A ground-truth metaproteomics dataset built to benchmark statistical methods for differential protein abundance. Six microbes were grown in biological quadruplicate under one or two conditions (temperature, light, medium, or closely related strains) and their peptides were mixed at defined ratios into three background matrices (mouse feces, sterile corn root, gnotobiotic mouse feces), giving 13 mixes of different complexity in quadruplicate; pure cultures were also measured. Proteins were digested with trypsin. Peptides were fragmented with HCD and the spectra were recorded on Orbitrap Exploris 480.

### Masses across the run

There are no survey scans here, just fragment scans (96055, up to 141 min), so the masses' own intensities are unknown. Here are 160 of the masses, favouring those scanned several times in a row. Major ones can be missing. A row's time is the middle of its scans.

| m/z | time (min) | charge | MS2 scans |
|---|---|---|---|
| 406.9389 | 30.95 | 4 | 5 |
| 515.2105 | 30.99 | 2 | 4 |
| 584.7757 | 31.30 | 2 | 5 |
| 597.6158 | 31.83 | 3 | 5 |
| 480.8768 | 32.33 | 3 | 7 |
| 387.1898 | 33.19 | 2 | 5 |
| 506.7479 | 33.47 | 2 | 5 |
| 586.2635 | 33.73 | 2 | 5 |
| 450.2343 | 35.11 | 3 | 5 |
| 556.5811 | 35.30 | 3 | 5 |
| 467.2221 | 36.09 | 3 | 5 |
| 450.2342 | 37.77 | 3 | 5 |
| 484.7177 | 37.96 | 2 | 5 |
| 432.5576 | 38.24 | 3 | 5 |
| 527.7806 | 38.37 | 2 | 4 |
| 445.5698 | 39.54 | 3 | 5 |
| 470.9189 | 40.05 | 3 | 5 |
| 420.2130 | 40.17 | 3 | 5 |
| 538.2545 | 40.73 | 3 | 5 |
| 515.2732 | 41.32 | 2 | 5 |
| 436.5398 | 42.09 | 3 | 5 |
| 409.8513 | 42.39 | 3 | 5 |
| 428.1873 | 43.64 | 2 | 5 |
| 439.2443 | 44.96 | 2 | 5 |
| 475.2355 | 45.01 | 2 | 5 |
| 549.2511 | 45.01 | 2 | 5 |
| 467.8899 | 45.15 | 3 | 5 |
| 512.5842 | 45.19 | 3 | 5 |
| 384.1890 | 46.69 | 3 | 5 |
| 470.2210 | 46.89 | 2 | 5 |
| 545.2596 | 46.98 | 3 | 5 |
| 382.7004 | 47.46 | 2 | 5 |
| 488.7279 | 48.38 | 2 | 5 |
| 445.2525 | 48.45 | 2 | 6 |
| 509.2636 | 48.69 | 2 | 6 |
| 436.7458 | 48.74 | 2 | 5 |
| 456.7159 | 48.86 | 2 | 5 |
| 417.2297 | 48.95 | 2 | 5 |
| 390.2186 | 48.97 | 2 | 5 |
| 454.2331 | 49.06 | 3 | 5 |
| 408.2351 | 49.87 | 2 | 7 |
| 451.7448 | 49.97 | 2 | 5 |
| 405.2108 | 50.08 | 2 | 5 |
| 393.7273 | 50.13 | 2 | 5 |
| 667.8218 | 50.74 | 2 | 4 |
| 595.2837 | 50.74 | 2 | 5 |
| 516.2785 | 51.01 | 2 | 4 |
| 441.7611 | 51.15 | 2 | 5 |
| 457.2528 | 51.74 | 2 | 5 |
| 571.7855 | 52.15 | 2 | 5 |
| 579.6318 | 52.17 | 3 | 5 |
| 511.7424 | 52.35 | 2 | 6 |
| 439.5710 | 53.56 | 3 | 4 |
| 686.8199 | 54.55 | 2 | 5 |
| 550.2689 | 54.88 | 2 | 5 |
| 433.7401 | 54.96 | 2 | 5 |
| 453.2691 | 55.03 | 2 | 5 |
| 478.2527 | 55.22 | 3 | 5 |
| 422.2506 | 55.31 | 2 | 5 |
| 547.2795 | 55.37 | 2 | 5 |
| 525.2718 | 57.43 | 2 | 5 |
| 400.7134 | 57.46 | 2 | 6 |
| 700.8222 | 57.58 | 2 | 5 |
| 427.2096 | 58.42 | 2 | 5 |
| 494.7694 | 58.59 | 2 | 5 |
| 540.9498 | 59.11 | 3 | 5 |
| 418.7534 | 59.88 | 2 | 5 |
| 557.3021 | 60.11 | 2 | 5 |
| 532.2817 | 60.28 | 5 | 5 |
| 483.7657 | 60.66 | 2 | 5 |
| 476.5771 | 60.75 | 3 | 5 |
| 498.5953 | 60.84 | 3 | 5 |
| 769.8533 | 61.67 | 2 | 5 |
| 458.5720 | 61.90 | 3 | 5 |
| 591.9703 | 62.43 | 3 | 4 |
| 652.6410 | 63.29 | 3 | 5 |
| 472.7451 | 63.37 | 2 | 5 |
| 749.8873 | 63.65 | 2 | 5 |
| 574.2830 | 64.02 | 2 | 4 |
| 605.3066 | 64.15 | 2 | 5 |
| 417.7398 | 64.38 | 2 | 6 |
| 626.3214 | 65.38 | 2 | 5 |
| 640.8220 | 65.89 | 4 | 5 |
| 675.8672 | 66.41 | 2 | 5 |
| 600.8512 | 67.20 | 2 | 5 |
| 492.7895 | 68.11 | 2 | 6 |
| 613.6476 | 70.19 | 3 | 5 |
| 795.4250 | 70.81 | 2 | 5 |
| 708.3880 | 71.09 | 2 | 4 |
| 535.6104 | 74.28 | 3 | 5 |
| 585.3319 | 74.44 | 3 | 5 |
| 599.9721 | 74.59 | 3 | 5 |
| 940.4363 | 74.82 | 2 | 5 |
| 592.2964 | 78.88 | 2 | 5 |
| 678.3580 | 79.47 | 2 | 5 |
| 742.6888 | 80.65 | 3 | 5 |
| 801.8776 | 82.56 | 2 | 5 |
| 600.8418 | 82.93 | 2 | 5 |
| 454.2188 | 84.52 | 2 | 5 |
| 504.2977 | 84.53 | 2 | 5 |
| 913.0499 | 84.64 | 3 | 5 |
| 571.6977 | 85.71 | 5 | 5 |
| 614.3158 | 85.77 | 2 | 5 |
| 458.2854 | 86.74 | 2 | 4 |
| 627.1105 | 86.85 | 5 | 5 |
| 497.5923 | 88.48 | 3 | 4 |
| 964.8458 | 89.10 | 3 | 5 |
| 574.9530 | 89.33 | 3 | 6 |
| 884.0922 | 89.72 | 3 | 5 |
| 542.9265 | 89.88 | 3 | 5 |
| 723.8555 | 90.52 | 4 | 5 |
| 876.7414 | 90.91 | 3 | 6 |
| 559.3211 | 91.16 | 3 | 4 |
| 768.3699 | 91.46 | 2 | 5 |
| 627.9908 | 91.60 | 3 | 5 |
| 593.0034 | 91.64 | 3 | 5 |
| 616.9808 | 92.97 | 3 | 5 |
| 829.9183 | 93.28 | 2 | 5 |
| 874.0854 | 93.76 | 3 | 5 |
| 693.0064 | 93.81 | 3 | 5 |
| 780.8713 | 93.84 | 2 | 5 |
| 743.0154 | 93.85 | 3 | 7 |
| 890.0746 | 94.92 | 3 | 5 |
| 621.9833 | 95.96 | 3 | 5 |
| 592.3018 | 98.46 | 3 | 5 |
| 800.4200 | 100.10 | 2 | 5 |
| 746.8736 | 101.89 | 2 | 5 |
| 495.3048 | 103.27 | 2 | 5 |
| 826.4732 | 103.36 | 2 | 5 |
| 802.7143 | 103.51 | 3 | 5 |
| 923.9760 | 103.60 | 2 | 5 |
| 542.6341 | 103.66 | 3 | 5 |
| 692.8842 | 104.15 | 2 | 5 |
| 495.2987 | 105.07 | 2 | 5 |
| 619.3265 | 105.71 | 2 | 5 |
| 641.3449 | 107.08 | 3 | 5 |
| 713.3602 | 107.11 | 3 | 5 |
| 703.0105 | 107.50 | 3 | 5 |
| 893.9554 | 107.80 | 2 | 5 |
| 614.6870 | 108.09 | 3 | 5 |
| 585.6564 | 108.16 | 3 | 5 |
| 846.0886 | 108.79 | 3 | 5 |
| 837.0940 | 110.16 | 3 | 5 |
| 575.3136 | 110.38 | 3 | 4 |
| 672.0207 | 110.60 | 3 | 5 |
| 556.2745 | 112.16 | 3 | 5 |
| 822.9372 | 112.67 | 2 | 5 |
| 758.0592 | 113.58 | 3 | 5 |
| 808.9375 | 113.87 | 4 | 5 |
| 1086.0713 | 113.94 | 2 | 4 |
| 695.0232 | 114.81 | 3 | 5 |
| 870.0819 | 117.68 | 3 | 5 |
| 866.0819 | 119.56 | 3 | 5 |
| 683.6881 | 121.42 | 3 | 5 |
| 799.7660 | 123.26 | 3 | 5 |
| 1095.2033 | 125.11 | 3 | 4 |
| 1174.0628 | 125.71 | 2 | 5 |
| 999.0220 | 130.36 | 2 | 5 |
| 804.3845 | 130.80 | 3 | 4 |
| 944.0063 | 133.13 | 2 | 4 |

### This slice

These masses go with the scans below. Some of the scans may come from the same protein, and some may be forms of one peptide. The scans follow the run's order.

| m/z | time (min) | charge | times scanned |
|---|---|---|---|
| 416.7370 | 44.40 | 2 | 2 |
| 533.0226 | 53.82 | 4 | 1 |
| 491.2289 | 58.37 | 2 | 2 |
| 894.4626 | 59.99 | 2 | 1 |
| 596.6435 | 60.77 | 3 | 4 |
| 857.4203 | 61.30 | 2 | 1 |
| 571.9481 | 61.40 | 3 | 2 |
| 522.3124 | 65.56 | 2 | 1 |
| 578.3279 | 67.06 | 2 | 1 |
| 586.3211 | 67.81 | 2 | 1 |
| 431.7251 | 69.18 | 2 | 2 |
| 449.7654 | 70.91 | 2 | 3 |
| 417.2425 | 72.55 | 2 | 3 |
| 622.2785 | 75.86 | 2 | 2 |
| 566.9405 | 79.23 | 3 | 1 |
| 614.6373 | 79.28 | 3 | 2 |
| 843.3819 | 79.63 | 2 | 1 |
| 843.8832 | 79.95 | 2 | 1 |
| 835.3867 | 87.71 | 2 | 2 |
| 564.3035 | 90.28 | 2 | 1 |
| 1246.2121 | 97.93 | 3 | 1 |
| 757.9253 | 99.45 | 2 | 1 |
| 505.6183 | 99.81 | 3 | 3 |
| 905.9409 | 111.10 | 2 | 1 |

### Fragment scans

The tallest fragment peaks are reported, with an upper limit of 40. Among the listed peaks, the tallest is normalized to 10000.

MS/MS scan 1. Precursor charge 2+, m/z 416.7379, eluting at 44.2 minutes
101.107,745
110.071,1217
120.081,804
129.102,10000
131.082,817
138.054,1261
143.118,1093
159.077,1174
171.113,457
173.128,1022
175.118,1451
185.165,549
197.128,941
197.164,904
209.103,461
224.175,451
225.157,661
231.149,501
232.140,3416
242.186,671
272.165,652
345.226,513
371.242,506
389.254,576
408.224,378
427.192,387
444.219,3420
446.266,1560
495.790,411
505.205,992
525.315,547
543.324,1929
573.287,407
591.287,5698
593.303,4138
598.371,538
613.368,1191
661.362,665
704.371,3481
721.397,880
Top hit: KLFPDGR
Reliability: almost certain
Protein: DUF945 domain-containing protein (RL3469, Q1MDM0, Rhizobium johnstonii)
Assigned peaks: 101.107 a1, 120.081 Imm-F, 175.118 y1, 224.175 b2-18, 225.157 b2-17, 232.140 y2, 242.186 b2, 371.242 b3-18, 389.254 b3, 408.224 precursor-17^2, 427.192 y4-17, 444.219 y4, 591.287 y5, 704.371 y6

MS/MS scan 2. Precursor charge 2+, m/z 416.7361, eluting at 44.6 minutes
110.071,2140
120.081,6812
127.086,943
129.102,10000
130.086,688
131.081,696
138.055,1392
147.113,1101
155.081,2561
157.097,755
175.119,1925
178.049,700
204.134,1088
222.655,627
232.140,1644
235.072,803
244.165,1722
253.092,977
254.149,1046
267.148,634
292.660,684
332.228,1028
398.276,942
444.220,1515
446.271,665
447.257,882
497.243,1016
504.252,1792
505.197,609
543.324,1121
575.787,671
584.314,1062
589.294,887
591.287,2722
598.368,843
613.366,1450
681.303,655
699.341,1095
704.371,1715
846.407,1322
The same precursor as scan 1 and at about the same time. The peaks in common include that scan's y1, y2, y4, y5 and y6.
Top hit: KLFPDGR
Reliability: almost certain
Protein: DUF945 domain-containing protein (RL3469, Q1MDM0, Rhizobium johnstonii)
Assigned peaks: 120.081 Imm-F, 175.119 y1, 232.140 y2, 292.660 b5-17^2, 444.220 y4, 591.287 y5, 704.371 y6

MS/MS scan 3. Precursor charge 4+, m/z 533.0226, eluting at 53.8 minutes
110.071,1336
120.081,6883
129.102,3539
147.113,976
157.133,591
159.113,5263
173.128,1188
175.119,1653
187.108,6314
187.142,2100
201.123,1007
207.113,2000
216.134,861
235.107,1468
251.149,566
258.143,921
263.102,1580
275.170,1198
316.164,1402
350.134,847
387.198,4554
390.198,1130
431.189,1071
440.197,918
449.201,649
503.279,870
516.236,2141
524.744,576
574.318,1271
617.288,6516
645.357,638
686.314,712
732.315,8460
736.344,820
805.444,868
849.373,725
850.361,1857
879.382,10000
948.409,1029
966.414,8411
Top hit: VTSKSDTEEVHASIAAIDQK
Reliability: highly likely
Protein: DUF945 domain-containing protein (RL3469, Q1MDM0, Rhizobium johnstonii)
Assigned peaks: 110.071 Imm-H, 129.102 y1-18, 147.113 y1, 173.128 a2, 201.123 b2, 258.143 y2-17, 275.170 y2, 390.198 y3, 503.279 b5, 574.318 y5, 645.357 y6, 686.314 b13^2
Probable co-eluting peptide: VSFDTEPDR (2+), giving 175.119 y1, 187.108 b2, 387.198 y3, 449.201 b4, 516.236 y4, 617.288 y5, 732.315 y6, 879.382 y7, 966.414 y8

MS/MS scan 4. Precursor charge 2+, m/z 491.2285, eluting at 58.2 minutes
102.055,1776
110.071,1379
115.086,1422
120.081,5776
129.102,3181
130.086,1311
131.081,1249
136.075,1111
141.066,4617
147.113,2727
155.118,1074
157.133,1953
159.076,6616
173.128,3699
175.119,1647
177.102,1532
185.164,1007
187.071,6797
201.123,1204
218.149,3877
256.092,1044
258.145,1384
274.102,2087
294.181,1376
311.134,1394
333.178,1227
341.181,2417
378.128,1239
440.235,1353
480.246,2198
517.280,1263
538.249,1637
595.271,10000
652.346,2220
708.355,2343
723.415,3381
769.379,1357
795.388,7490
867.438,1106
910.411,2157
Top hit: ADSIDFDAK
Reliability: almost certain
Protein: DUF945 domain-containing protein (RL3469, Q1MDM0, Rhizobium johnstonii)
Assigned peaks: 120.081 Imm-F, 129.102 y1-18, 130.086 y1-17, 147.113 y1, 159.076 a2, 187.071 b2, 201.123 y2-17, 218.149 y2, 256.092 b3-18, 274.102 b3, 333.178 y3, 378.128 internal DFD, 480.246 y4, 595.271 y5, 708.355 y6, 795.388 y7, 910.411 y8

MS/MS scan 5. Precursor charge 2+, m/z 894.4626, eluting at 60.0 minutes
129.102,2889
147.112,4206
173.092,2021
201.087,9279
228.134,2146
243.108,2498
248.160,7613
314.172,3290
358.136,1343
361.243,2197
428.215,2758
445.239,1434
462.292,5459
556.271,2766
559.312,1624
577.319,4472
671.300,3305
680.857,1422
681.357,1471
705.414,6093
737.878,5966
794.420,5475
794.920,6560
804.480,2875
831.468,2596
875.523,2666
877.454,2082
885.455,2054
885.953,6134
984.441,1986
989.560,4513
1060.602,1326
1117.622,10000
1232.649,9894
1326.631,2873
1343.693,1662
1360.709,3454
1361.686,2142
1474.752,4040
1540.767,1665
Top hit: AEINQDGANAVKDTLTK
Reliability: almost certain
Protein: DUF945 domain-containing protein (RL3469, Q1MDM0, Rhizobium johnstonii)
Assigned peaks: 129.102 y1-18, 147.112 y1, 173.092 a2, 201.087 b2, 228.134 internal IN, 243.108 internal NQ, 248.160 y2, 314.172 b3, 358.136 internal NQD, 361.243 y3, 428.215 b4, 462.292 y4, 556.271 b5, 559.312 y11^2, 577.319 y5, 671.300 b6, 680.857 y13^2, 681.357 y13^2 isotope, 705.414 y6, 737.878 y14^2, 794.420 y15^2, 794.920 y15^2 isotope, 804.480 y7, 875.523 y8, 885.455 precursor-18^2, 885.953 precursor-17^2, 984.441 b10, 989.560 y9, 1060.602 y10, 1117.622 y11, 1232.649 y12, 1326.631 b13, 1343.693 y13-17, 1360.709 y13, 1474.752 y14, 1540.767 b15

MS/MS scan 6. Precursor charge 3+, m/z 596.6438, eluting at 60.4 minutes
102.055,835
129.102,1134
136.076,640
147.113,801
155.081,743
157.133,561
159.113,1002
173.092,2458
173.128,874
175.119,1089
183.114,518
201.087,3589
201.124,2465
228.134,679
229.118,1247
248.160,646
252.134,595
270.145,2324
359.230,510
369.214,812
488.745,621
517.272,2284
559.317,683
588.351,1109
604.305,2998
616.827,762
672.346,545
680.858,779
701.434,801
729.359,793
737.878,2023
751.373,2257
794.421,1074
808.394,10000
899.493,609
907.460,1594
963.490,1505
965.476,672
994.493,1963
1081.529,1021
Same neutral mass as scan 5, in a different charge state and at about the same time. Recurring here: scan 5's b2, y1, y2, y11^2, y13^2, y14^2 and y15^2.
Top hit: AEINQDGANAVKDTLTK
Reliability: highly likely
Protein: DUF945 domain-containing protein (RL3469, Q1MDM0, Rhizobium johnstonii)
Assigned peaks: 102.055 Imm-E, 129.102 y1-18, 147.113 y1, 173.092 a2, 201.087 b2, 248.160 y2, 559.317 y11^2, 616.827 y12^2, 672.346 y13-17^2, 680.858 y13^2, 729.359 y14-17^2, 737.878 y14^2, 794.421 y15^2

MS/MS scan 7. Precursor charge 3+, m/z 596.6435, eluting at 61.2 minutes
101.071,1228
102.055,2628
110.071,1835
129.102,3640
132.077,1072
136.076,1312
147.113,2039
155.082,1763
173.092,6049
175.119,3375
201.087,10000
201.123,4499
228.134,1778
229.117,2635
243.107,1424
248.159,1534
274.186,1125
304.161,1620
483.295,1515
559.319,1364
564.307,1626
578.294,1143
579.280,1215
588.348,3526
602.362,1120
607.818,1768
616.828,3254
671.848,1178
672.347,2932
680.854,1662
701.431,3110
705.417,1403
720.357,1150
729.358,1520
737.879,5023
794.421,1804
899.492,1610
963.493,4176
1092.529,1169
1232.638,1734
Same precursor as scan 6. Recurring here: that scan's b2, y1, y2, y11^2, y12^2, y13^2, y14^2 and y15^2.
Top hit: AEINQDGANAVKDTLTK
Reliability: almost certain
Protein: DUF945 domain-containing protein (RL3469, Q1MDM0, Rhizobium johnstonii)
Assigned peaks: 101.071 Imm-Q, 102.055 Imm-E, 129.102 y1-18, 147.113 y1, 173.092 a2, 201.087 b2, 228.134 internal IN, 243.107 internal NQ, 248.159 y2, 559.319 y11^2, 607.818 y12-18^2, 616.828 y12^2, 671.848 y13-18^2, 672.347 y13-17^2, 680.854 y13^2, 705.417 y6, 729.358 y14-17^2, 737.879 y14^2, 794.421 y15^2, 1232.638 y12

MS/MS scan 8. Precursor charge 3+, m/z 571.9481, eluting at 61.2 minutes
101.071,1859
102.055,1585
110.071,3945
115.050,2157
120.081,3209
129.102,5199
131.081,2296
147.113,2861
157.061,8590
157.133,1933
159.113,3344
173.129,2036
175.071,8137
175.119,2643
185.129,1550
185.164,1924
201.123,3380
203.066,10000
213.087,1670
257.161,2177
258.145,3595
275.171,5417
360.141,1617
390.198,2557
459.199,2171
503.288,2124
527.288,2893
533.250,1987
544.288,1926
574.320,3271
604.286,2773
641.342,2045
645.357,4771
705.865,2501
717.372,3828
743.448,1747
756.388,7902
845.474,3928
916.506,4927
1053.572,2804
Compared with scan 3, the neutral mass is about 415.24 Da lighter. Recurring here: that scan's y1, y2, y3, y5 and y6.
Top hit: SDTEEVHASIAAIDQK
Reliability: almost certain
Protein: DUF945 domain-containing protein (RL3469, Q1MDM0, Rhizobium johnstonii)
Assigned peaks: 101.071 Imm-Q, 102.055 Imm-E, 110.071 Imm-H, 129.102 y1-18, 147.113 y1, 157.133 internal IA-28, 173.129 internal SI-28, 175.071 a2, 185.129 internal IA, 201.123 internal SI, 203.066 b2, 257.161 y2-18, 258.145 y2-17, 275.171 y2, 360.141 internal TEE, 390.198 y3, 527.288 y10^2, 574.320 y5, 641.342 y12^2, 645.357 y6, 705.865 y13^2, 756.388 y14^2, 845.474 y8, 916.506 y9, 1053.572 y10

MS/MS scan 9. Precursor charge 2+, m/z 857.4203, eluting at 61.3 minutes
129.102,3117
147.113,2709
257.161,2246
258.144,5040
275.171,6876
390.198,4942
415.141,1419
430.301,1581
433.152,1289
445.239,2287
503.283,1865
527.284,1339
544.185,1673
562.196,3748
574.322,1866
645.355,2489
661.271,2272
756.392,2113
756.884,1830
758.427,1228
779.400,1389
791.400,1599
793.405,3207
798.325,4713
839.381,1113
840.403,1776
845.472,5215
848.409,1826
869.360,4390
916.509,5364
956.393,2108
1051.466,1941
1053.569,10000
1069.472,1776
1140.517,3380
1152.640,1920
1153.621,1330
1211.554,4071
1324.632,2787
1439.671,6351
Same neutral mass as scan 8, at another charge and at about the same time. The peaks in common include that scan's y3, y5, y6, y8, y9, y10, y10^2 and y14^2.
Top hit: SDTEEVHASIAAIDQK
Reliability: almost certain
Protein: DUF945 domain-containing protein (RL3469, Q1MDM0, Rhizobium johnstonii)
Assigned peaks: 129.102 y1-18, 147.113 y1, 257.161 y2-18, 258.144 y2-17, 275.171 y2, 390.198 y3, 415.141 b4-18, 433.152 b4, 503.283 y4, 527.284 y10^2, 544.185 b5-18, 562.196 b5, 574.322 y5, 645.355 y6, 661.271 b6, 756.392 y14^2, 758.427 y7, 798.325 b7, 845.472 y8, 848.409 precursor-18^2, 869.360 b8, 916.509 y9, 956.393 b9, 1051.466 b10-18, 1053.569 y10, 1069.472 b10, 1140.517 b11, 1152.640 y11, 1211.554 b12, 1324.632 b13, 1439.671 b14

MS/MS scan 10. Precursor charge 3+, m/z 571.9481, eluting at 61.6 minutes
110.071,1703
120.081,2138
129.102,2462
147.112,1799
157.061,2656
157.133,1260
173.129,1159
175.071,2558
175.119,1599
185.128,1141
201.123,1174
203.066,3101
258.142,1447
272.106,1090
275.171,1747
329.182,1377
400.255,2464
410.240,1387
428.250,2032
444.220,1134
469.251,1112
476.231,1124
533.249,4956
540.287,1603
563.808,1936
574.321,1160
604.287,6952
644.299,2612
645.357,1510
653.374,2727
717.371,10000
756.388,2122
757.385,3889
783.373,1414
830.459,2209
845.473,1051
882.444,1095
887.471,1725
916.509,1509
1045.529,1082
Same precursor as scan 8 and at about the same time. The peaks in common include that scan's b2, y1, y2, y5, y6, y8, y9 and y14^2.
Top hit: SDTEEVHASIAAIDQK
Reliability: highly likely
Protein: DUF945 domain-containing protein (RL3469, Q1MDM0, Rhizobium johnstonii)
Assigned peaks: 110.071 Imm-H, 129.102 y1-18, 147.112 y1, 175.071 a2, 203.066 b2, 258.142 y2-17, 275.171 y2, 574.321 y5, 645.357 y6, 756.388 y14^2, 845.473 y8, 916.509 y9
Probable co-eluting peptide: VGTGIIAGGPM(ox)R (2+), giving 175.119 y1, 428.250 b5, 476.231 y4, 533.249 y5, 604.287 y6, 717.371 y7, 830.459 y8, 887.471 y9

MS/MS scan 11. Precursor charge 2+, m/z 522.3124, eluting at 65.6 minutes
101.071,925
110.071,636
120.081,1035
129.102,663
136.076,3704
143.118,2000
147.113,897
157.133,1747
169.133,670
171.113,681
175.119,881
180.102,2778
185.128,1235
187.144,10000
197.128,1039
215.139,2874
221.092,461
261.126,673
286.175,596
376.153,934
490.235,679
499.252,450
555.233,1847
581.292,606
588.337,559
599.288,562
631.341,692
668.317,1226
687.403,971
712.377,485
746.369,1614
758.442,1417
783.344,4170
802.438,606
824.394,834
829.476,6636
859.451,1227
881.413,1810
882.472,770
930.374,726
Top hit: TIAAVQELAK
Reliability: highly likely
Protein: DUF945 domain-containing protein (RL3469, Q1MDM0, Rhizobium johnstonii)
Assigned peaks: 101.071 Imm-Q, 129.102 y1-18, 143.118 internal AV-28, 147.113 y1, 157.133 internal IA-28, 171.113 internal AV, 185.128 internal IA, 187.144 a2, 197.128 b2-18, 215.139 b2, 286.175 b3, 588.337 y5, 687.403 y6, 758.442 y7, 829.476 y8
Probable co-eluting peptide: LM(ox)DIGC(cam)YR (2+), giving 175.119 y1, 261.126 b2, 376.153 b3, 555.233 y4, 668.317 y5, 783.344 y6, 930.374 y7

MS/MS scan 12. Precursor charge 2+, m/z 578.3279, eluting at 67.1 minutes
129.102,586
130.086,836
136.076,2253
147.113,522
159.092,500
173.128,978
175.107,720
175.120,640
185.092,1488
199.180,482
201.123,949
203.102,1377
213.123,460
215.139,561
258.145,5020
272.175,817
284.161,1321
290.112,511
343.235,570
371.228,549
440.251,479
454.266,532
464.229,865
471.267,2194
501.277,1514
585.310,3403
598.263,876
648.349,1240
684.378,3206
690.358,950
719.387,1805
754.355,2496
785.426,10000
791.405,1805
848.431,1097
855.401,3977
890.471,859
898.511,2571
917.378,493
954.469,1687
Top hit: SGLITVNPAGAR
Reliability: almost certain
Protein: DUF945 domain-containing protein (RL3469, Q1MDM0, Rhizobium johnstonii)
Assigned peaks: 173.128 internal TV-28, 175.120 y1, 201.123 internal TV, 215.139 internal IT, 258.145 b3, 343.235 a4, 371.228 b4, 454.266 b5-18, 471.267 y5, 585.310 y6, 684.378 y7, 785.426 y8, 898.511 y9

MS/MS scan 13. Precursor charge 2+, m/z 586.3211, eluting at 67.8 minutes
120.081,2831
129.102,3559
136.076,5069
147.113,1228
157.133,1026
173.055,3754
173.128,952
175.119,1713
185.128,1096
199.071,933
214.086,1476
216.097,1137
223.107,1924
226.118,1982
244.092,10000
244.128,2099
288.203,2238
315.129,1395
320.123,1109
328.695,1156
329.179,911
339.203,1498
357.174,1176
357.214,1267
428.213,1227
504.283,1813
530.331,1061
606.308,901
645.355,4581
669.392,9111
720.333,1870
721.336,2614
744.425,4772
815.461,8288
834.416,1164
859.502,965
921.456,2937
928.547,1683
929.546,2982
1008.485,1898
Top hit: DGAIAVN(deam)GQVVK
Reliability: almost certain
Protein: DUF945 domain-containing protein (RL3469, Q1MDM0, Rhizobium johnstonii)
Assigned peaks: 129.102 y1-18, 147.113 y1, 157.133 internal AI-28, 173.055 b2, 185.128 internal AI, 216.097 a3, 244.092 b3, 329.179 a4, 357.174 b4, 428.213 b5, 530.331 y5, 645.355 y6, 744.425 y7, 815.461 y8, 928.547 y9

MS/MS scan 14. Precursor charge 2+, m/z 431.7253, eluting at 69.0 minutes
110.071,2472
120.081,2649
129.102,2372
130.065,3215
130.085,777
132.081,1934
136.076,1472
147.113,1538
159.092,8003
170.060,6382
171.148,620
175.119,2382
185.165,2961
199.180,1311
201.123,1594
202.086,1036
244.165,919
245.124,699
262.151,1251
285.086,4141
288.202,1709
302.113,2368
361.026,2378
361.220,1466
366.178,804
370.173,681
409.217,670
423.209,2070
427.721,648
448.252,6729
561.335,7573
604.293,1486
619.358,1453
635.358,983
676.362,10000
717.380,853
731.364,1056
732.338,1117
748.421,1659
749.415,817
Top hit: WDISVSR
Reliability: almost certain
Protein: DUF945 domain-containing protein (RL3469, Q1MDM0, Rhizobium johnstonii)
Assigned peaks: 159.092 Imm-W, 175.119 y1, 201.123 internal IS, 245.124 y2-17, 262.151 y2, 302.113 b2, 361.220 y3, 423.209 precursor-17^2, 448.252 y4, 561.335 y5, 676.362 y6

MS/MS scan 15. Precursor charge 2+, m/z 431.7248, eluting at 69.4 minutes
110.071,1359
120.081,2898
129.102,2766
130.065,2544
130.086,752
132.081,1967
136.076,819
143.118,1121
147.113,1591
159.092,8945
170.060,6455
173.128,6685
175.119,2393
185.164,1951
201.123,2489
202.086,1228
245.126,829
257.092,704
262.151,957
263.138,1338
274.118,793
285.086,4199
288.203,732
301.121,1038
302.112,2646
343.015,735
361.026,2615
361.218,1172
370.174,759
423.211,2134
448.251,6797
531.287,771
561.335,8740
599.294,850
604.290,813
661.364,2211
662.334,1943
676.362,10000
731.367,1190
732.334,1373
The same precursor as scan 14 and at about the same time. Shared peaks include that scan's b2, y1, y2, y3, y4, y5 and y6.
Top hit: WDISVSR
Reliability: almost certain
Protein: DUF945 domain-containing protein (RL3469, Q1MDM0, Rhizobium johnstonii)
Assigned peaks: 159.092 Imm-W, 173.128 internal IS-28, 175.119 y1, 201.123 internal IS, 245.126 y2-17, 262.151 y2, 274.118 a2, 302.112 b2, 361.218 y3, 423.211 precursor-17^2, 448.251 y4, 561.335 y5, 676.362 y6

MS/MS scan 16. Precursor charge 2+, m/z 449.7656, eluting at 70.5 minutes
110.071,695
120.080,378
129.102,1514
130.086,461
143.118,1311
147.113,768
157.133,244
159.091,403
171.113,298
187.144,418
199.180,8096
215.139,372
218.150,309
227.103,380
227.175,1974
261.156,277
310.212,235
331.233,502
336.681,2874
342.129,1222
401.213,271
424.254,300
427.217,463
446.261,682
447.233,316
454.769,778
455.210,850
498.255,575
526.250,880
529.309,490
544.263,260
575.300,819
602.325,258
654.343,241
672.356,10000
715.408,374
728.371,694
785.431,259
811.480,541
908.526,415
Top hit: LLPEDLAK
Reliability: almost certain
Protein: DUF945 domain-containing protein (RL3469, Q1MDM0, Rhizobium johnstonii)
Assigned peaks: 129.102 y1-18, 130.086 y1-17, 147.113 y1, 199.180 a2, 218.150 y2, 227.103 internal PE, 227.175 b2, 331.233 y3, 336.681 y6^2, 342.129 internal PED, 446.261 y4, 455.210 internal LPED, 526.250 internal PEDLA, 575.300 y5, 654.343 y6-18, 672.356 y6, 785.431 y7

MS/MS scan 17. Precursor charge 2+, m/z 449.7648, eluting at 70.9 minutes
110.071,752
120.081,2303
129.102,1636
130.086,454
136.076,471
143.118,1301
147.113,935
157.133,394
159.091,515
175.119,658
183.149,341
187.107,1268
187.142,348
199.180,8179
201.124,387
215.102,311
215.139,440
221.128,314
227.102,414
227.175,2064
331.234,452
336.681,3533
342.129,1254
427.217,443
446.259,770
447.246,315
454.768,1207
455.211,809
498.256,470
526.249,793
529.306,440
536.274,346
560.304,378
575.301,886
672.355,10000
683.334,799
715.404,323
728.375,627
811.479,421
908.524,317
Same precursor as scan 16 and at about the same time. Recurring here: that scan's b2, y1, y3, y4, y5, y6 and y6^2.
Top hit: LLPEDLAK
Reliability: almost certain
Protein: DUF945 domain-containing protein (RL3469, Q1MDM0, Rhizobium johnstonii)
Assigned peaks: 129.102 y1-18, 130.086 y1-17, 147.113 y1, 199.180 a2, 201.124 y2-17, 227.102 internal PE, 227.175 b2, 331.234 y3, 336.681 y6^2, 342.129 internal PED, 446.259 y4, 455.211 internal LPED, 526.249 internal PEDLA, 575.301 y5, 672.355 y6

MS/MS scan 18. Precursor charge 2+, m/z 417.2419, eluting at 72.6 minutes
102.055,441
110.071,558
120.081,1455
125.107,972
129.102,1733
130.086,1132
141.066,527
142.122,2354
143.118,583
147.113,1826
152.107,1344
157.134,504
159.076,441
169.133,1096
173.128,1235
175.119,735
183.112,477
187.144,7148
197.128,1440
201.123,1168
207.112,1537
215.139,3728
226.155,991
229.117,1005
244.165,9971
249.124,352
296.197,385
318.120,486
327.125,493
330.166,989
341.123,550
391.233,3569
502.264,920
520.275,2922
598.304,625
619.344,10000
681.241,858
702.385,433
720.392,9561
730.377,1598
Top hit: LTVEFPK
Reliability: highly likely
Protein: DUF945 domain-containing protein (RL3469, Q1MDM0, Rhizobium johnstonii)
Assigned peaks: 102.055 Imm-E, 120.081 Imm-F, 129.102 y1-18, 130.086 y1-17, 147.113 y1, 173.128 internal TV-28, 183.112 internal TV-18, 187.144 a2, 197.128 b2-18, 201.123 internal TV, 215.139 b2, 226.155 y2-18, 229.117 internal VE, 244.165 y2, 296.197 b3-18, 330.166 internal TVE, 391.233 y3, 502.264 y4-18, 520.275 y4, 619.344 y5, 702.385 y6-18, 720.392 y6

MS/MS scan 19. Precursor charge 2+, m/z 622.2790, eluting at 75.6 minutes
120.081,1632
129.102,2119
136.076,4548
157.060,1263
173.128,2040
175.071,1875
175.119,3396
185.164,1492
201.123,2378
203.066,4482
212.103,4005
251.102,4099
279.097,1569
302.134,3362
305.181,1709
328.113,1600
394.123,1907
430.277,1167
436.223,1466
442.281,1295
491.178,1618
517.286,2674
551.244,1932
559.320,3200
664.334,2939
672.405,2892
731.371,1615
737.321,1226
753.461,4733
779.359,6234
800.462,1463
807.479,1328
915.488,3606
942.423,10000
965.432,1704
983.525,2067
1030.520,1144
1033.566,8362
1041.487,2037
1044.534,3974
Top hit: SDVYDLDMTGK
Reliability: about even
Other possibilities: SDVYDIDMTGK - about even
These differ only by I and L, which have the same mass.
Protein: DUF945 domain-containing protein (RL3469, Q1MDM0, Rhizobium johnstonii)
Assigned peaks (top candidate): 129.102 y1-18, 136.076 Imm-Y, 175.071 a2, 203.066 b2, 302.134 b3, 305.181 y3, 436.223 y4, 551.244 y5, 664.334 y6, 779.359 y7, 942.423 y8, 1041.487 y9
Probable co-eluting peptide: VTEDQIEAAIR (2+), giving 175.119 y1, 201.123 b2, 430.277 y4, 559.320 y5, 672.405 y6, 800.462 y7, 915.488 y8, 1044.534 y9

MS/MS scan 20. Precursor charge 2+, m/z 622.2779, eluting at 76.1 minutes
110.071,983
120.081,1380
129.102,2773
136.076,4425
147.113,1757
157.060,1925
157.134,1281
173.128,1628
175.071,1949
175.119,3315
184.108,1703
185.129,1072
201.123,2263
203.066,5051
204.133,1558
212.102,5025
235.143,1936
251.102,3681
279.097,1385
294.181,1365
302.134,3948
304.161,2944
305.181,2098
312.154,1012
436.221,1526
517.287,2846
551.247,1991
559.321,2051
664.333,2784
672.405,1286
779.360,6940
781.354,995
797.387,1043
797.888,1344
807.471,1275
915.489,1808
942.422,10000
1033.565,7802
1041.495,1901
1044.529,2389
Top hit: SDVYDLDMTGK
Reliability: about even
Other possibilities: SDVYDIDMTGK - about even
These differ only by I and L, which have the same mass.
Protein: DUF945 domain-containing protein (RL3469, Q1MDM0, Rhizobium johnstonii)
Assigned peaks (top candidate): 129.102 y1-18, 136.076 Imm-Y, 147.113 y1, 175.071 a2, 203.066 b2, 204.133 y2, 251.102 internal YD-28, 279.097 internal YD, 302.134 b3, 305.181 y3, 436.221 y4, 551.247 y5, 664.333 y6, 779.360 y7, 942.422 y8, 1041.495 y9
Probable co-eluting peptide: VTEDQIEAAIR (2+), giving 175.119 y1, 201.123 b2, 559.321 y5, 672.405 y6, 915.489 y8, 1044.529 y9

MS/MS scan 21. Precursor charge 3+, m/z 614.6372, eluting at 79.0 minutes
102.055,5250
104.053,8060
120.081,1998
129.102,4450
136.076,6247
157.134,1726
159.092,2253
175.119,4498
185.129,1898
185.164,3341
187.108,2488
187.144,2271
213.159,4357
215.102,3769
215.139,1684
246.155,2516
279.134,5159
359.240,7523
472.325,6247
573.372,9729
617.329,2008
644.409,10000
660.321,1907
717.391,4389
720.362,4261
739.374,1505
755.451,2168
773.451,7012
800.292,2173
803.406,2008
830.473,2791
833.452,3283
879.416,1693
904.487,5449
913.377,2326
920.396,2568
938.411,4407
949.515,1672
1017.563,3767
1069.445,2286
Top hit: VDTEKDYSMEATILAR
Reliability: almost certain
Protein: DUF945 domain-containing protein (RL3469, Q1MDM0, Rhizobium johnstonii)
Assigned peaks: 102.055 Imm-E, 104.053 Imm-M, 136.076 Imm-Y, 157.134 internal LA-28, 175.119 y1, 185.129 internal LA, 187.108 a2, 187.144 internal TI-28, 215.102 b2, 215.139 internal TI, 246.155 y2, 359.240 y3, 472.325 y4, 573.372 y5, 644.409 y6, 773.451 y7, 904.487 y8, 920.396 b8-18, 938.411 b8, 1069.445 b9

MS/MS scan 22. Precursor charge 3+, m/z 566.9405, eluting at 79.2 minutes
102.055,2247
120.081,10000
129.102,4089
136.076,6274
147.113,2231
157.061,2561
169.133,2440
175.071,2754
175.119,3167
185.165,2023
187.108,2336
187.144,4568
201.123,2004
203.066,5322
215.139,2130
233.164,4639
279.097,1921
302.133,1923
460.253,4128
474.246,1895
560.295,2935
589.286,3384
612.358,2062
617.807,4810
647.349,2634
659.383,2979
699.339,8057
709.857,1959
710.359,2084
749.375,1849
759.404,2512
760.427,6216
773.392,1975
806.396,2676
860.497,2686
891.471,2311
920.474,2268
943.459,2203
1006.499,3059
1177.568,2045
Top hit: SDVYDLDMTGKIEGR
Reliability: about even
Other possibilities: SDVYDIDMTGKIEGR - about even
These differ only by I and L, which have the same mass.
Protein: DUF945 domain-containing protein (RL3469, Q1MDM0, Rhizobium johnstonii)
Assigned peaks (top candidate): 102.055 Imm-E, 136.076 Imm-Y, 175.071 a2, 175.119 y1, 203.066 b2, 279.097 internal YD, 302.133 b3, 560.295 y10^2, 617.807 y11^2, 659.383 y6, 699.339 y12^2, 760.427 y7, 891.471 y8, 1006.499 y9

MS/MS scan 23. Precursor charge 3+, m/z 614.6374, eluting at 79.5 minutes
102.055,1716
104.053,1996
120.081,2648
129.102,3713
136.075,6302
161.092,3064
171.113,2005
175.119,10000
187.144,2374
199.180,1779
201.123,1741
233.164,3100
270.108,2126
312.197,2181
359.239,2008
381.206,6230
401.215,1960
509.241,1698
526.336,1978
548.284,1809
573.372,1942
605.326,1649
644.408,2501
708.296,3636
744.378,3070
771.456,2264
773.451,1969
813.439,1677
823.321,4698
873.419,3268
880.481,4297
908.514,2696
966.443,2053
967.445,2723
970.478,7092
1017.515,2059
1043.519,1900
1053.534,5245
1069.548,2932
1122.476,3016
The same precursor as scan 21 and at about the same time. Shared peaks include that scan's y1, y3, y5, y6 and y7.
Top hit: VDTEKDYSMEATILAR
Reliability: highly likely
Protein: DUF945 domain-containing protein (RL3469, Q1MDM0, Rhizobium johnstonii)
Assigned peaks: 102.055 Imm-E, 104.053 Imm-M, 136.075 Imm-Y, 175.119 y1, 359.239 y3, 573.372 y5, 644.408 y6, 773.451 y7
Probable co-eluting peptide: IKVANPVADLDGDEMTR (3+), giving 526.336 b5, 708.296 y6, 823.321 y7, 908.514 b9, 1122.476 y10

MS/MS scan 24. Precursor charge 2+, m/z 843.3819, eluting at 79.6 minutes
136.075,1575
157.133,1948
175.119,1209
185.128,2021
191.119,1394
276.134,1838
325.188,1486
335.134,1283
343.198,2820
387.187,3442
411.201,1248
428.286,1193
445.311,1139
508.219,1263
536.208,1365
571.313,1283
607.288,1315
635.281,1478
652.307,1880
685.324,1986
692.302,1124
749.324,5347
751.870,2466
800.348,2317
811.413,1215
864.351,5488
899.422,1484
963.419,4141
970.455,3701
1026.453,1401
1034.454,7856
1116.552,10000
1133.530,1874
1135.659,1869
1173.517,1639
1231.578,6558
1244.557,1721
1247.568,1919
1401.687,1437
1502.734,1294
Top hit: AFGYNVAVDGPSDAM(ox)R
Reliability: almost certain
Protein: DUF945 domain-containing protein (RL3469, Q1MDM0, Rhizobium johnstonii)
Assigned peaks: 136.075 Imm-Y, 175.119 y1, 191.119 a2, 276.134 b3, 335.134 internal GYN, 508.219 y4, 536.208 b5-17, 635.281 b6-17, 652.307 b6, 685.324 y7-64, 692.302 y6, 749.324 y7, 800.348 y8-64, 864.351 y8, 899.422 y9-64, 963.419 y9, 970.455 y10-64, 1034.454 y10, 1133.530 y11, 1247.568 y12

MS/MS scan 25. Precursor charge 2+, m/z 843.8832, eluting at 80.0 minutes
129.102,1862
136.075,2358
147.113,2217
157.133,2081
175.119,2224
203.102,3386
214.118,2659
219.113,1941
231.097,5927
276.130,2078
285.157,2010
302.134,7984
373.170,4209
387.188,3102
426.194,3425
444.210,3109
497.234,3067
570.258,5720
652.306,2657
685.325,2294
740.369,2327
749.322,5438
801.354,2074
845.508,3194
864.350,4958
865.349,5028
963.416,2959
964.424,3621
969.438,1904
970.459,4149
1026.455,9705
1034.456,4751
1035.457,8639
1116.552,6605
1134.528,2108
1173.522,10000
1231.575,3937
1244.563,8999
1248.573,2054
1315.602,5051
Top hit: AFGYNVAVDGPSDAM(ox)R at M+1
Reliability: highly likely
Protein: DUF945 domain-containing protein (RL3469, Q1MDM0, Rhizobium johnstonii)
Assigned peaks: 136.075 Imm-Y, 175.119 y1, 219.113 b2, 276.130 b3, 652.306 b6, 685.325 y7-64, 749.322 y7, 864.350 y8, 865.349 y8 isotope, 963.416 y9, 964.424 y9 isotope, 970.459 y10-64, 1034.456 y10, 1035.457 y10 isotope

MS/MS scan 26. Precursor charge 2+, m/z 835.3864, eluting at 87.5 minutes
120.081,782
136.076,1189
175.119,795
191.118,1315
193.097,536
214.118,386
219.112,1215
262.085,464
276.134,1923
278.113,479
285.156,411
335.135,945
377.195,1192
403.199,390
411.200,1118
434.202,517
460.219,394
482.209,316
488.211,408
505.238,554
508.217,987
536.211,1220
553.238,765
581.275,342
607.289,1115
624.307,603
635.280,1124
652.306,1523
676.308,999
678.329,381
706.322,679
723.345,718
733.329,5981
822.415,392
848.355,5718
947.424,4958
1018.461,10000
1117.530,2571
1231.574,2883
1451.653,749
Against scan 24, this peptide measures about 15.99 Da lighter. Shared peaks include that scan's b3, b6 and y1. Moved by the same mass: scan 24's y6 to 676.308, y7 to 733.329, y8 to 848.355, y9 to 947.424, y10 to 1018.461.
Top hit: AFGYNVAVDGPSDAMR
Reliability: almost certain
Protein: DUF945 domain-containing protein (RL3469, Q1MDM0, Rhizobium johnstonii)
Assigned peaks: 120.081 Imm-F, 136.076 Imm-Y, 175.119 y1, 191.118 a2, 214.118 internal NV, 219.112 b2, 276.134 b3, 278.113 internal YN, 285.156 internal NVA, 335.135 internal GYN, 377.195 y3, 434.202 internal GYNV, 536.211 b5-17, 553.238 b5, 607.289 y12-18^2, 635.280 b6-17, 652.306 b6, 676.308 y6, 706.322 b7-17, 723.345 b7, 733.329 y7, 822.415 b8, 848.355 y8, 947.424 y9, 1018.461 y10, 1117.530 y11, 1231.574 y12, 1451.653 y14

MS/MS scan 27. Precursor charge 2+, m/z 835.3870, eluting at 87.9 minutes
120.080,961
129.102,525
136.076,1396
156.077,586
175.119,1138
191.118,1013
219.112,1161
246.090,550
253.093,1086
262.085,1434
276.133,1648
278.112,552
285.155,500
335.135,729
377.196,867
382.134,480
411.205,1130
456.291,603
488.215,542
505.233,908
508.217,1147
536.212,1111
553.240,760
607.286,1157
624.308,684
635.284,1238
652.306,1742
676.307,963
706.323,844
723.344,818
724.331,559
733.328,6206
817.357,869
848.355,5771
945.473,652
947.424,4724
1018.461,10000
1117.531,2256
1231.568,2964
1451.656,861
The same precursor as scan 26 and at about the same time. The peaks in common include that scan's y6, y7, y8, y9, y10, y11, y12 and y14.
Top hit: AFGYNVAVDGPSDAMR
Reliability: almost certain
Protein: DUF945 domain-containing protein (RL3469, Q1MDM0, Rhizobium johnstonii)
Assigned peaks: 120.080 Imm-F, 136.076 Imm-Y, 175.119 y1, 191.118 a2, 219.112 b2, 276.133 b3, 278.112 internal YN, 285.155 internal NVA, 335.135 internal GYN, 377.196 y3, 536.212 b5-17, 553.240 b5, 607.286 y12-18^2, 635.284 b6-17, 652.306 b6, 676.307 y6, 706.323 b7-17, 723.344 b7, 733.328 y7, 848.355 y8, 947.424 y9, 1018.461 y10, 1117.531 y11, 1231.568 y12, 1451.656 y14

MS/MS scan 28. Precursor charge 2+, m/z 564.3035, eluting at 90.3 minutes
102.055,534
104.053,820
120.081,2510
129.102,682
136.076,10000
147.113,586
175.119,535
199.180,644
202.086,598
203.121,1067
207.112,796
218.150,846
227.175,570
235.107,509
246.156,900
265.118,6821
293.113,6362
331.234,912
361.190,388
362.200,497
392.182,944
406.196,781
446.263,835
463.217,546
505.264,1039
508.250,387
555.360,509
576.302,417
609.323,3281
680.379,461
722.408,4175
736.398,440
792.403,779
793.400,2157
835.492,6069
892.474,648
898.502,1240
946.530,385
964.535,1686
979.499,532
Top hit: YEIIYDLAK
Reliability: almost certain
Protein: DUF945 domain-containing protein (RL3469, Q1MDM0, Rhizobium johnstonii)
Assigned peaks: 102.055 Imm-E, 129.102 y1-18, 136.076 Imm-Y, 147.113 y1, 199.180 internal II-28, 218.150 y2, 227.175 internal II, 265.118 a2, 293.113 b2, 331.234 y3, 392.182 internal IYD, 406.196 b3, 446.263 y4, 463.217 internal YDLA, 505.264 internal IIYD, 609.323 y5, 722.408 y6, 835.492 y7, 946.530 y8-18, 964.535 y8

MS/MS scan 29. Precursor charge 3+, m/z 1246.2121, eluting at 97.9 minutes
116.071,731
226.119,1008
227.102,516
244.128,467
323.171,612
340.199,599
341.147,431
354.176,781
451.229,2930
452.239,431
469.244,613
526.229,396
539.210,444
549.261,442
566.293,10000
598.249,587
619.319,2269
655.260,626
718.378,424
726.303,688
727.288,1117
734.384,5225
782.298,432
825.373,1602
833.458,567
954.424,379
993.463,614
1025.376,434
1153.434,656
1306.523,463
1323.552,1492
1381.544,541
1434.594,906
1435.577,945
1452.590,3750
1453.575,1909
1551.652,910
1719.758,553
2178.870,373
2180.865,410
Top hit: GPDGPDQDQDQGLEPDQEQEPDQGQEAVPAPPQQP
Reliability: highly likely
Protein: DUF945 domain-containing protein (RL3469, Q1MDM0, Rhizobium johnstonii)
Assigned peaks: 116.071 y1, 226.119 y2-18, 227.102 y2-17, 244.128 y2, 323.171 internal PPQ, 341.147 internal PDQ, 354.176 y3-18, 451.229 y4-18, 469.244 y4, 526.229 internal PDQGQ, 539.210 b6, 549.261 y5-17, 566.293 y5, 598.249 internal PDQEQ, 619.319 internal PAPPQQ, 727.288 internal PDQEQE, 734.384 y7, 782.298 b8, 833.458 y8, 1025.376 b10, 1153.434 b11, 1306.523 b13-17, 1323.552 b13, 1434.594 b14-18, 1435.577 b14-17, 1452.590 b14, 2178.870 b20

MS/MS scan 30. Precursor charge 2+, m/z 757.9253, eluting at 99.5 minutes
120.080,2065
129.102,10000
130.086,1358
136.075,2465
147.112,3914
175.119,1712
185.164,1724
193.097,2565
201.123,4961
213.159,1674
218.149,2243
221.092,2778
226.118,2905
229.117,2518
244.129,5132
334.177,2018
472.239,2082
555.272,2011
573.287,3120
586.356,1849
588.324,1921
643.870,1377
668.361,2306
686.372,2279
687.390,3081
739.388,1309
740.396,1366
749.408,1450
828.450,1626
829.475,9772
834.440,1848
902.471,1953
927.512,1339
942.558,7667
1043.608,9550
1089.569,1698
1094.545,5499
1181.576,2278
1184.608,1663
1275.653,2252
Against scan 11, the neutral mass is about 471.23 Da heavier. The peaks in common include that scan's y1 and y8. Shifted by that mass: scan 11's b2 to 686.372 (b6 here).
Top hit: DLDKTIAAVQELAK
Reliability: almost certain
Protein: DUF945 domain-containing protein (RL3469, Q1MDM0, Rhizobium johnstonii)
Assigned peaks: 129.102 y1-18, 130.086 y1-17, 147.112 y1, 201.123 a2, 218.149 y2, 229.117 b2, 244.129 internal DK, 472.239 b4, 555.272 b5-18, 573.287 b5, 586.356 y11^2, 643.870 y12^2, 668.361 b6-18, 686.372 b6, 749.408 precursor-17^2, 828.450 b8, 829.475 y8, 927.512 b9, 942.558 y9, 1043.608 y10, 1184.608 b11

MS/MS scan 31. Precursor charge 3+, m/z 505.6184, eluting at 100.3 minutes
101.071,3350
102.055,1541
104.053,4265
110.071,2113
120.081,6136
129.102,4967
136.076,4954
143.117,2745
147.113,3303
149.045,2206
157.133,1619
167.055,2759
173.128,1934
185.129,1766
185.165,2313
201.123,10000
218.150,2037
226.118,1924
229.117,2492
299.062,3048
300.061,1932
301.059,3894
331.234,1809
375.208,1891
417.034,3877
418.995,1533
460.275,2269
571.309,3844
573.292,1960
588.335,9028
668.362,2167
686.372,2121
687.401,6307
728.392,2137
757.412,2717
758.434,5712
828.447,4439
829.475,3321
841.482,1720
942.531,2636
The same neutral mass as scan 30, in a different charge state. The peaks in common include scan 30's b2, b5, b6, b8, y1, y2 and y8.
Top hit: DLDKTIAAVQELAK
Reliability: almost certain
Protein: DUF945 domain-containing protein (RL3469, Q1MDM0, Rhizobium johnstonii)
Assigned peaks: 101.071 Imm-Q, 102.055 Imm-E, 129.102 y1-18, 147.113 y1, 157.133 internal IA-28, 185.129 internal IA, 201.123 a2, 218.150 y2, 229.117 b2, 331.234 y3, 460.275 y4, 571.309 y5-17, 573.292 b5, 588.335 y5, 668.362 b6-18, 686.372 b6, 687.401 y6, 757.412 b7, 758.434 y7, 828.447 b8, 829.475 y8

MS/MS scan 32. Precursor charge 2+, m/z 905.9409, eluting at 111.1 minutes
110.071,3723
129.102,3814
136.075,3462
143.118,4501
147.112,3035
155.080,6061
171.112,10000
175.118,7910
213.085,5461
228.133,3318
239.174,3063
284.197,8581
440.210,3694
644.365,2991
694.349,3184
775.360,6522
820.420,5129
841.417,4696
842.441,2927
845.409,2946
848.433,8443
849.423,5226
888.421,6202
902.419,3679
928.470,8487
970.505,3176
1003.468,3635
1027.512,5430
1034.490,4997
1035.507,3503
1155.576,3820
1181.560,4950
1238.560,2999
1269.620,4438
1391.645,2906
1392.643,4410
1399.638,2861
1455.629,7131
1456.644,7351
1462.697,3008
Top hit: TDPDLNQVSFGIM(ox)MVK
Reliability: about even
Other possibilities: TDPDLNQVSFGIMM(ox)VK - about even
The doubt is over which residue is modified.
Protein: DUF945 domain-containing protein (RL3469, Q1MDM0, Rhizobium johnstonii)
Assigned peaks (top candidate): 129.102 y1-18, 147.112 y1, 694.349 y6, 841.417 y7, 928.470 y8, 1027.512 y9, 1155.576 y10, 1269.620 y11

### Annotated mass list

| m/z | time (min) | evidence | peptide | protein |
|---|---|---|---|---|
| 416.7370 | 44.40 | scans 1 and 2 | KLFPDGR | DUF945 domain-containing protein (Q1MDM0) |
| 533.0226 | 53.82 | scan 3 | VTSKSDTEEVHASIAAIDQK | DUF945 domain-containing protein (Q1MDM0) |
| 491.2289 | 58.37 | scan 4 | ADSIDFDAK | DUF945 domain-containing protein (Q1MDM0) |
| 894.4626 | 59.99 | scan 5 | AEINQDGANAVKDTLTK | DUF945 domain-containing protein (Q1MDM0) |
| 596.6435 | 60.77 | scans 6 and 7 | AEINQDGANAVKDTLTK | DUF945 domain-containing protein (Q1MDM0) |
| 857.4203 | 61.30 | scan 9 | SDTEEVHASIAAIDQK | DUF945 domain-containing protein (Q1MDM0) |
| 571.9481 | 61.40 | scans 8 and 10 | SDTEEVHASIAAIDQK | DUF945 domain-containing protein (Q1MDM0) |
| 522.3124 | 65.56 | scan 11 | TIAAVQELAK | DUF945 domain-containing protein (Q1MDM0) |
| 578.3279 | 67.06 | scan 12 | SGLITVNPAGAR | DUF945 domain-containing protein (Q1MDM0) |
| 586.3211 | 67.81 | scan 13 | DGAIAVN(deam)GQVVK | DUF945 domain-containing protein (Q1MDM0) |
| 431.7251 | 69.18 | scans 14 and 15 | WDISVSR | DUF945 domain-containing protein (Q1MDM0) |
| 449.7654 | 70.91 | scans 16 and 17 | LLPEDLAK | DUF945 domain-containing protein (Q1MDM0) |
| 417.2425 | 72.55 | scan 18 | LTVEFPK | DUF945 domain-containing protein (Q1MDM0) |
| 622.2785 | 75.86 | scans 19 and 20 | SDVYDLDMTGK (I or L uncertain) | DUF945 domain-containing protein (Q1MDM0) |
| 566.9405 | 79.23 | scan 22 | SDVYDLDMTGKIEGR (I or L uncertain) | DUF945 domain-containing protein (Q1MDM0) |
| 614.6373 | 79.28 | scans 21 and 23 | VDTEKDYSMEATILAR | DUF945 domain-containing protein (Q1MDM0) |
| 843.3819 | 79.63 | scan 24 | AFGYNVAVDGPSDAM(ox)R | DUF945 domain-containing protein (Q1MDM0) |
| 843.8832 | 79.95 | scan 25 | AFGYNVAVDGPSDAM(ox)R at M+1 | DUF945 domain-containing protein (Q1MDM0) |
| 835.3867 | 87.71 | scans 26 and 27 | AFGYNVAVDGPSDAMR | DUF945 domain-containing protein (Q1MDM0) |
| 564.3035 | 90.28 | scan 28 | YEIIYDLAK | DUF945 domain-containing protein (Q1MDM0) |
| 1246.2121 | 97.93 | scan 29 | GPDGPDQDQDQGLEPDQEQEPDQGQEAVPAPPQQP | DUF945 domain-containing protein (Q1MDM0) |
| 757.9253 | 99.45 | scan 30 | DLDKTIAAVQELAK | DUF945 domain-containing protein (Q1MDM0) |
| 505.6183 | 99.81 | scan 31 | DLDKTIAAVQELAK | DUF945 domain-containing protein (Q1MDM0) |
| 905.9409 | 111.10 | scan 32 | TDPDLNQVSFGIM(ox)MVK (site uncertain) | DUF945 domain-containing protein (Q1MDM0) |

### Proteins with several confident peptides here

- Scans 1, 2, 3, 4, 5, 6, 7, 8, 9, 10, 11, 12, 13, 14, 15, 16, 17, 18, 19, 20, 21, 22, 23, 24, 25, 26, 27, 28, 29, 30, 31 and 32: 19 peptides of DUF945 domain-containing protein (RL3469, Q1MDM0, Rhizobium johnstonii). These scans cover residues 46-91, 177-196, 236-244, 313-328, 395-408, 413-473 and 486-539 of its 539 residues.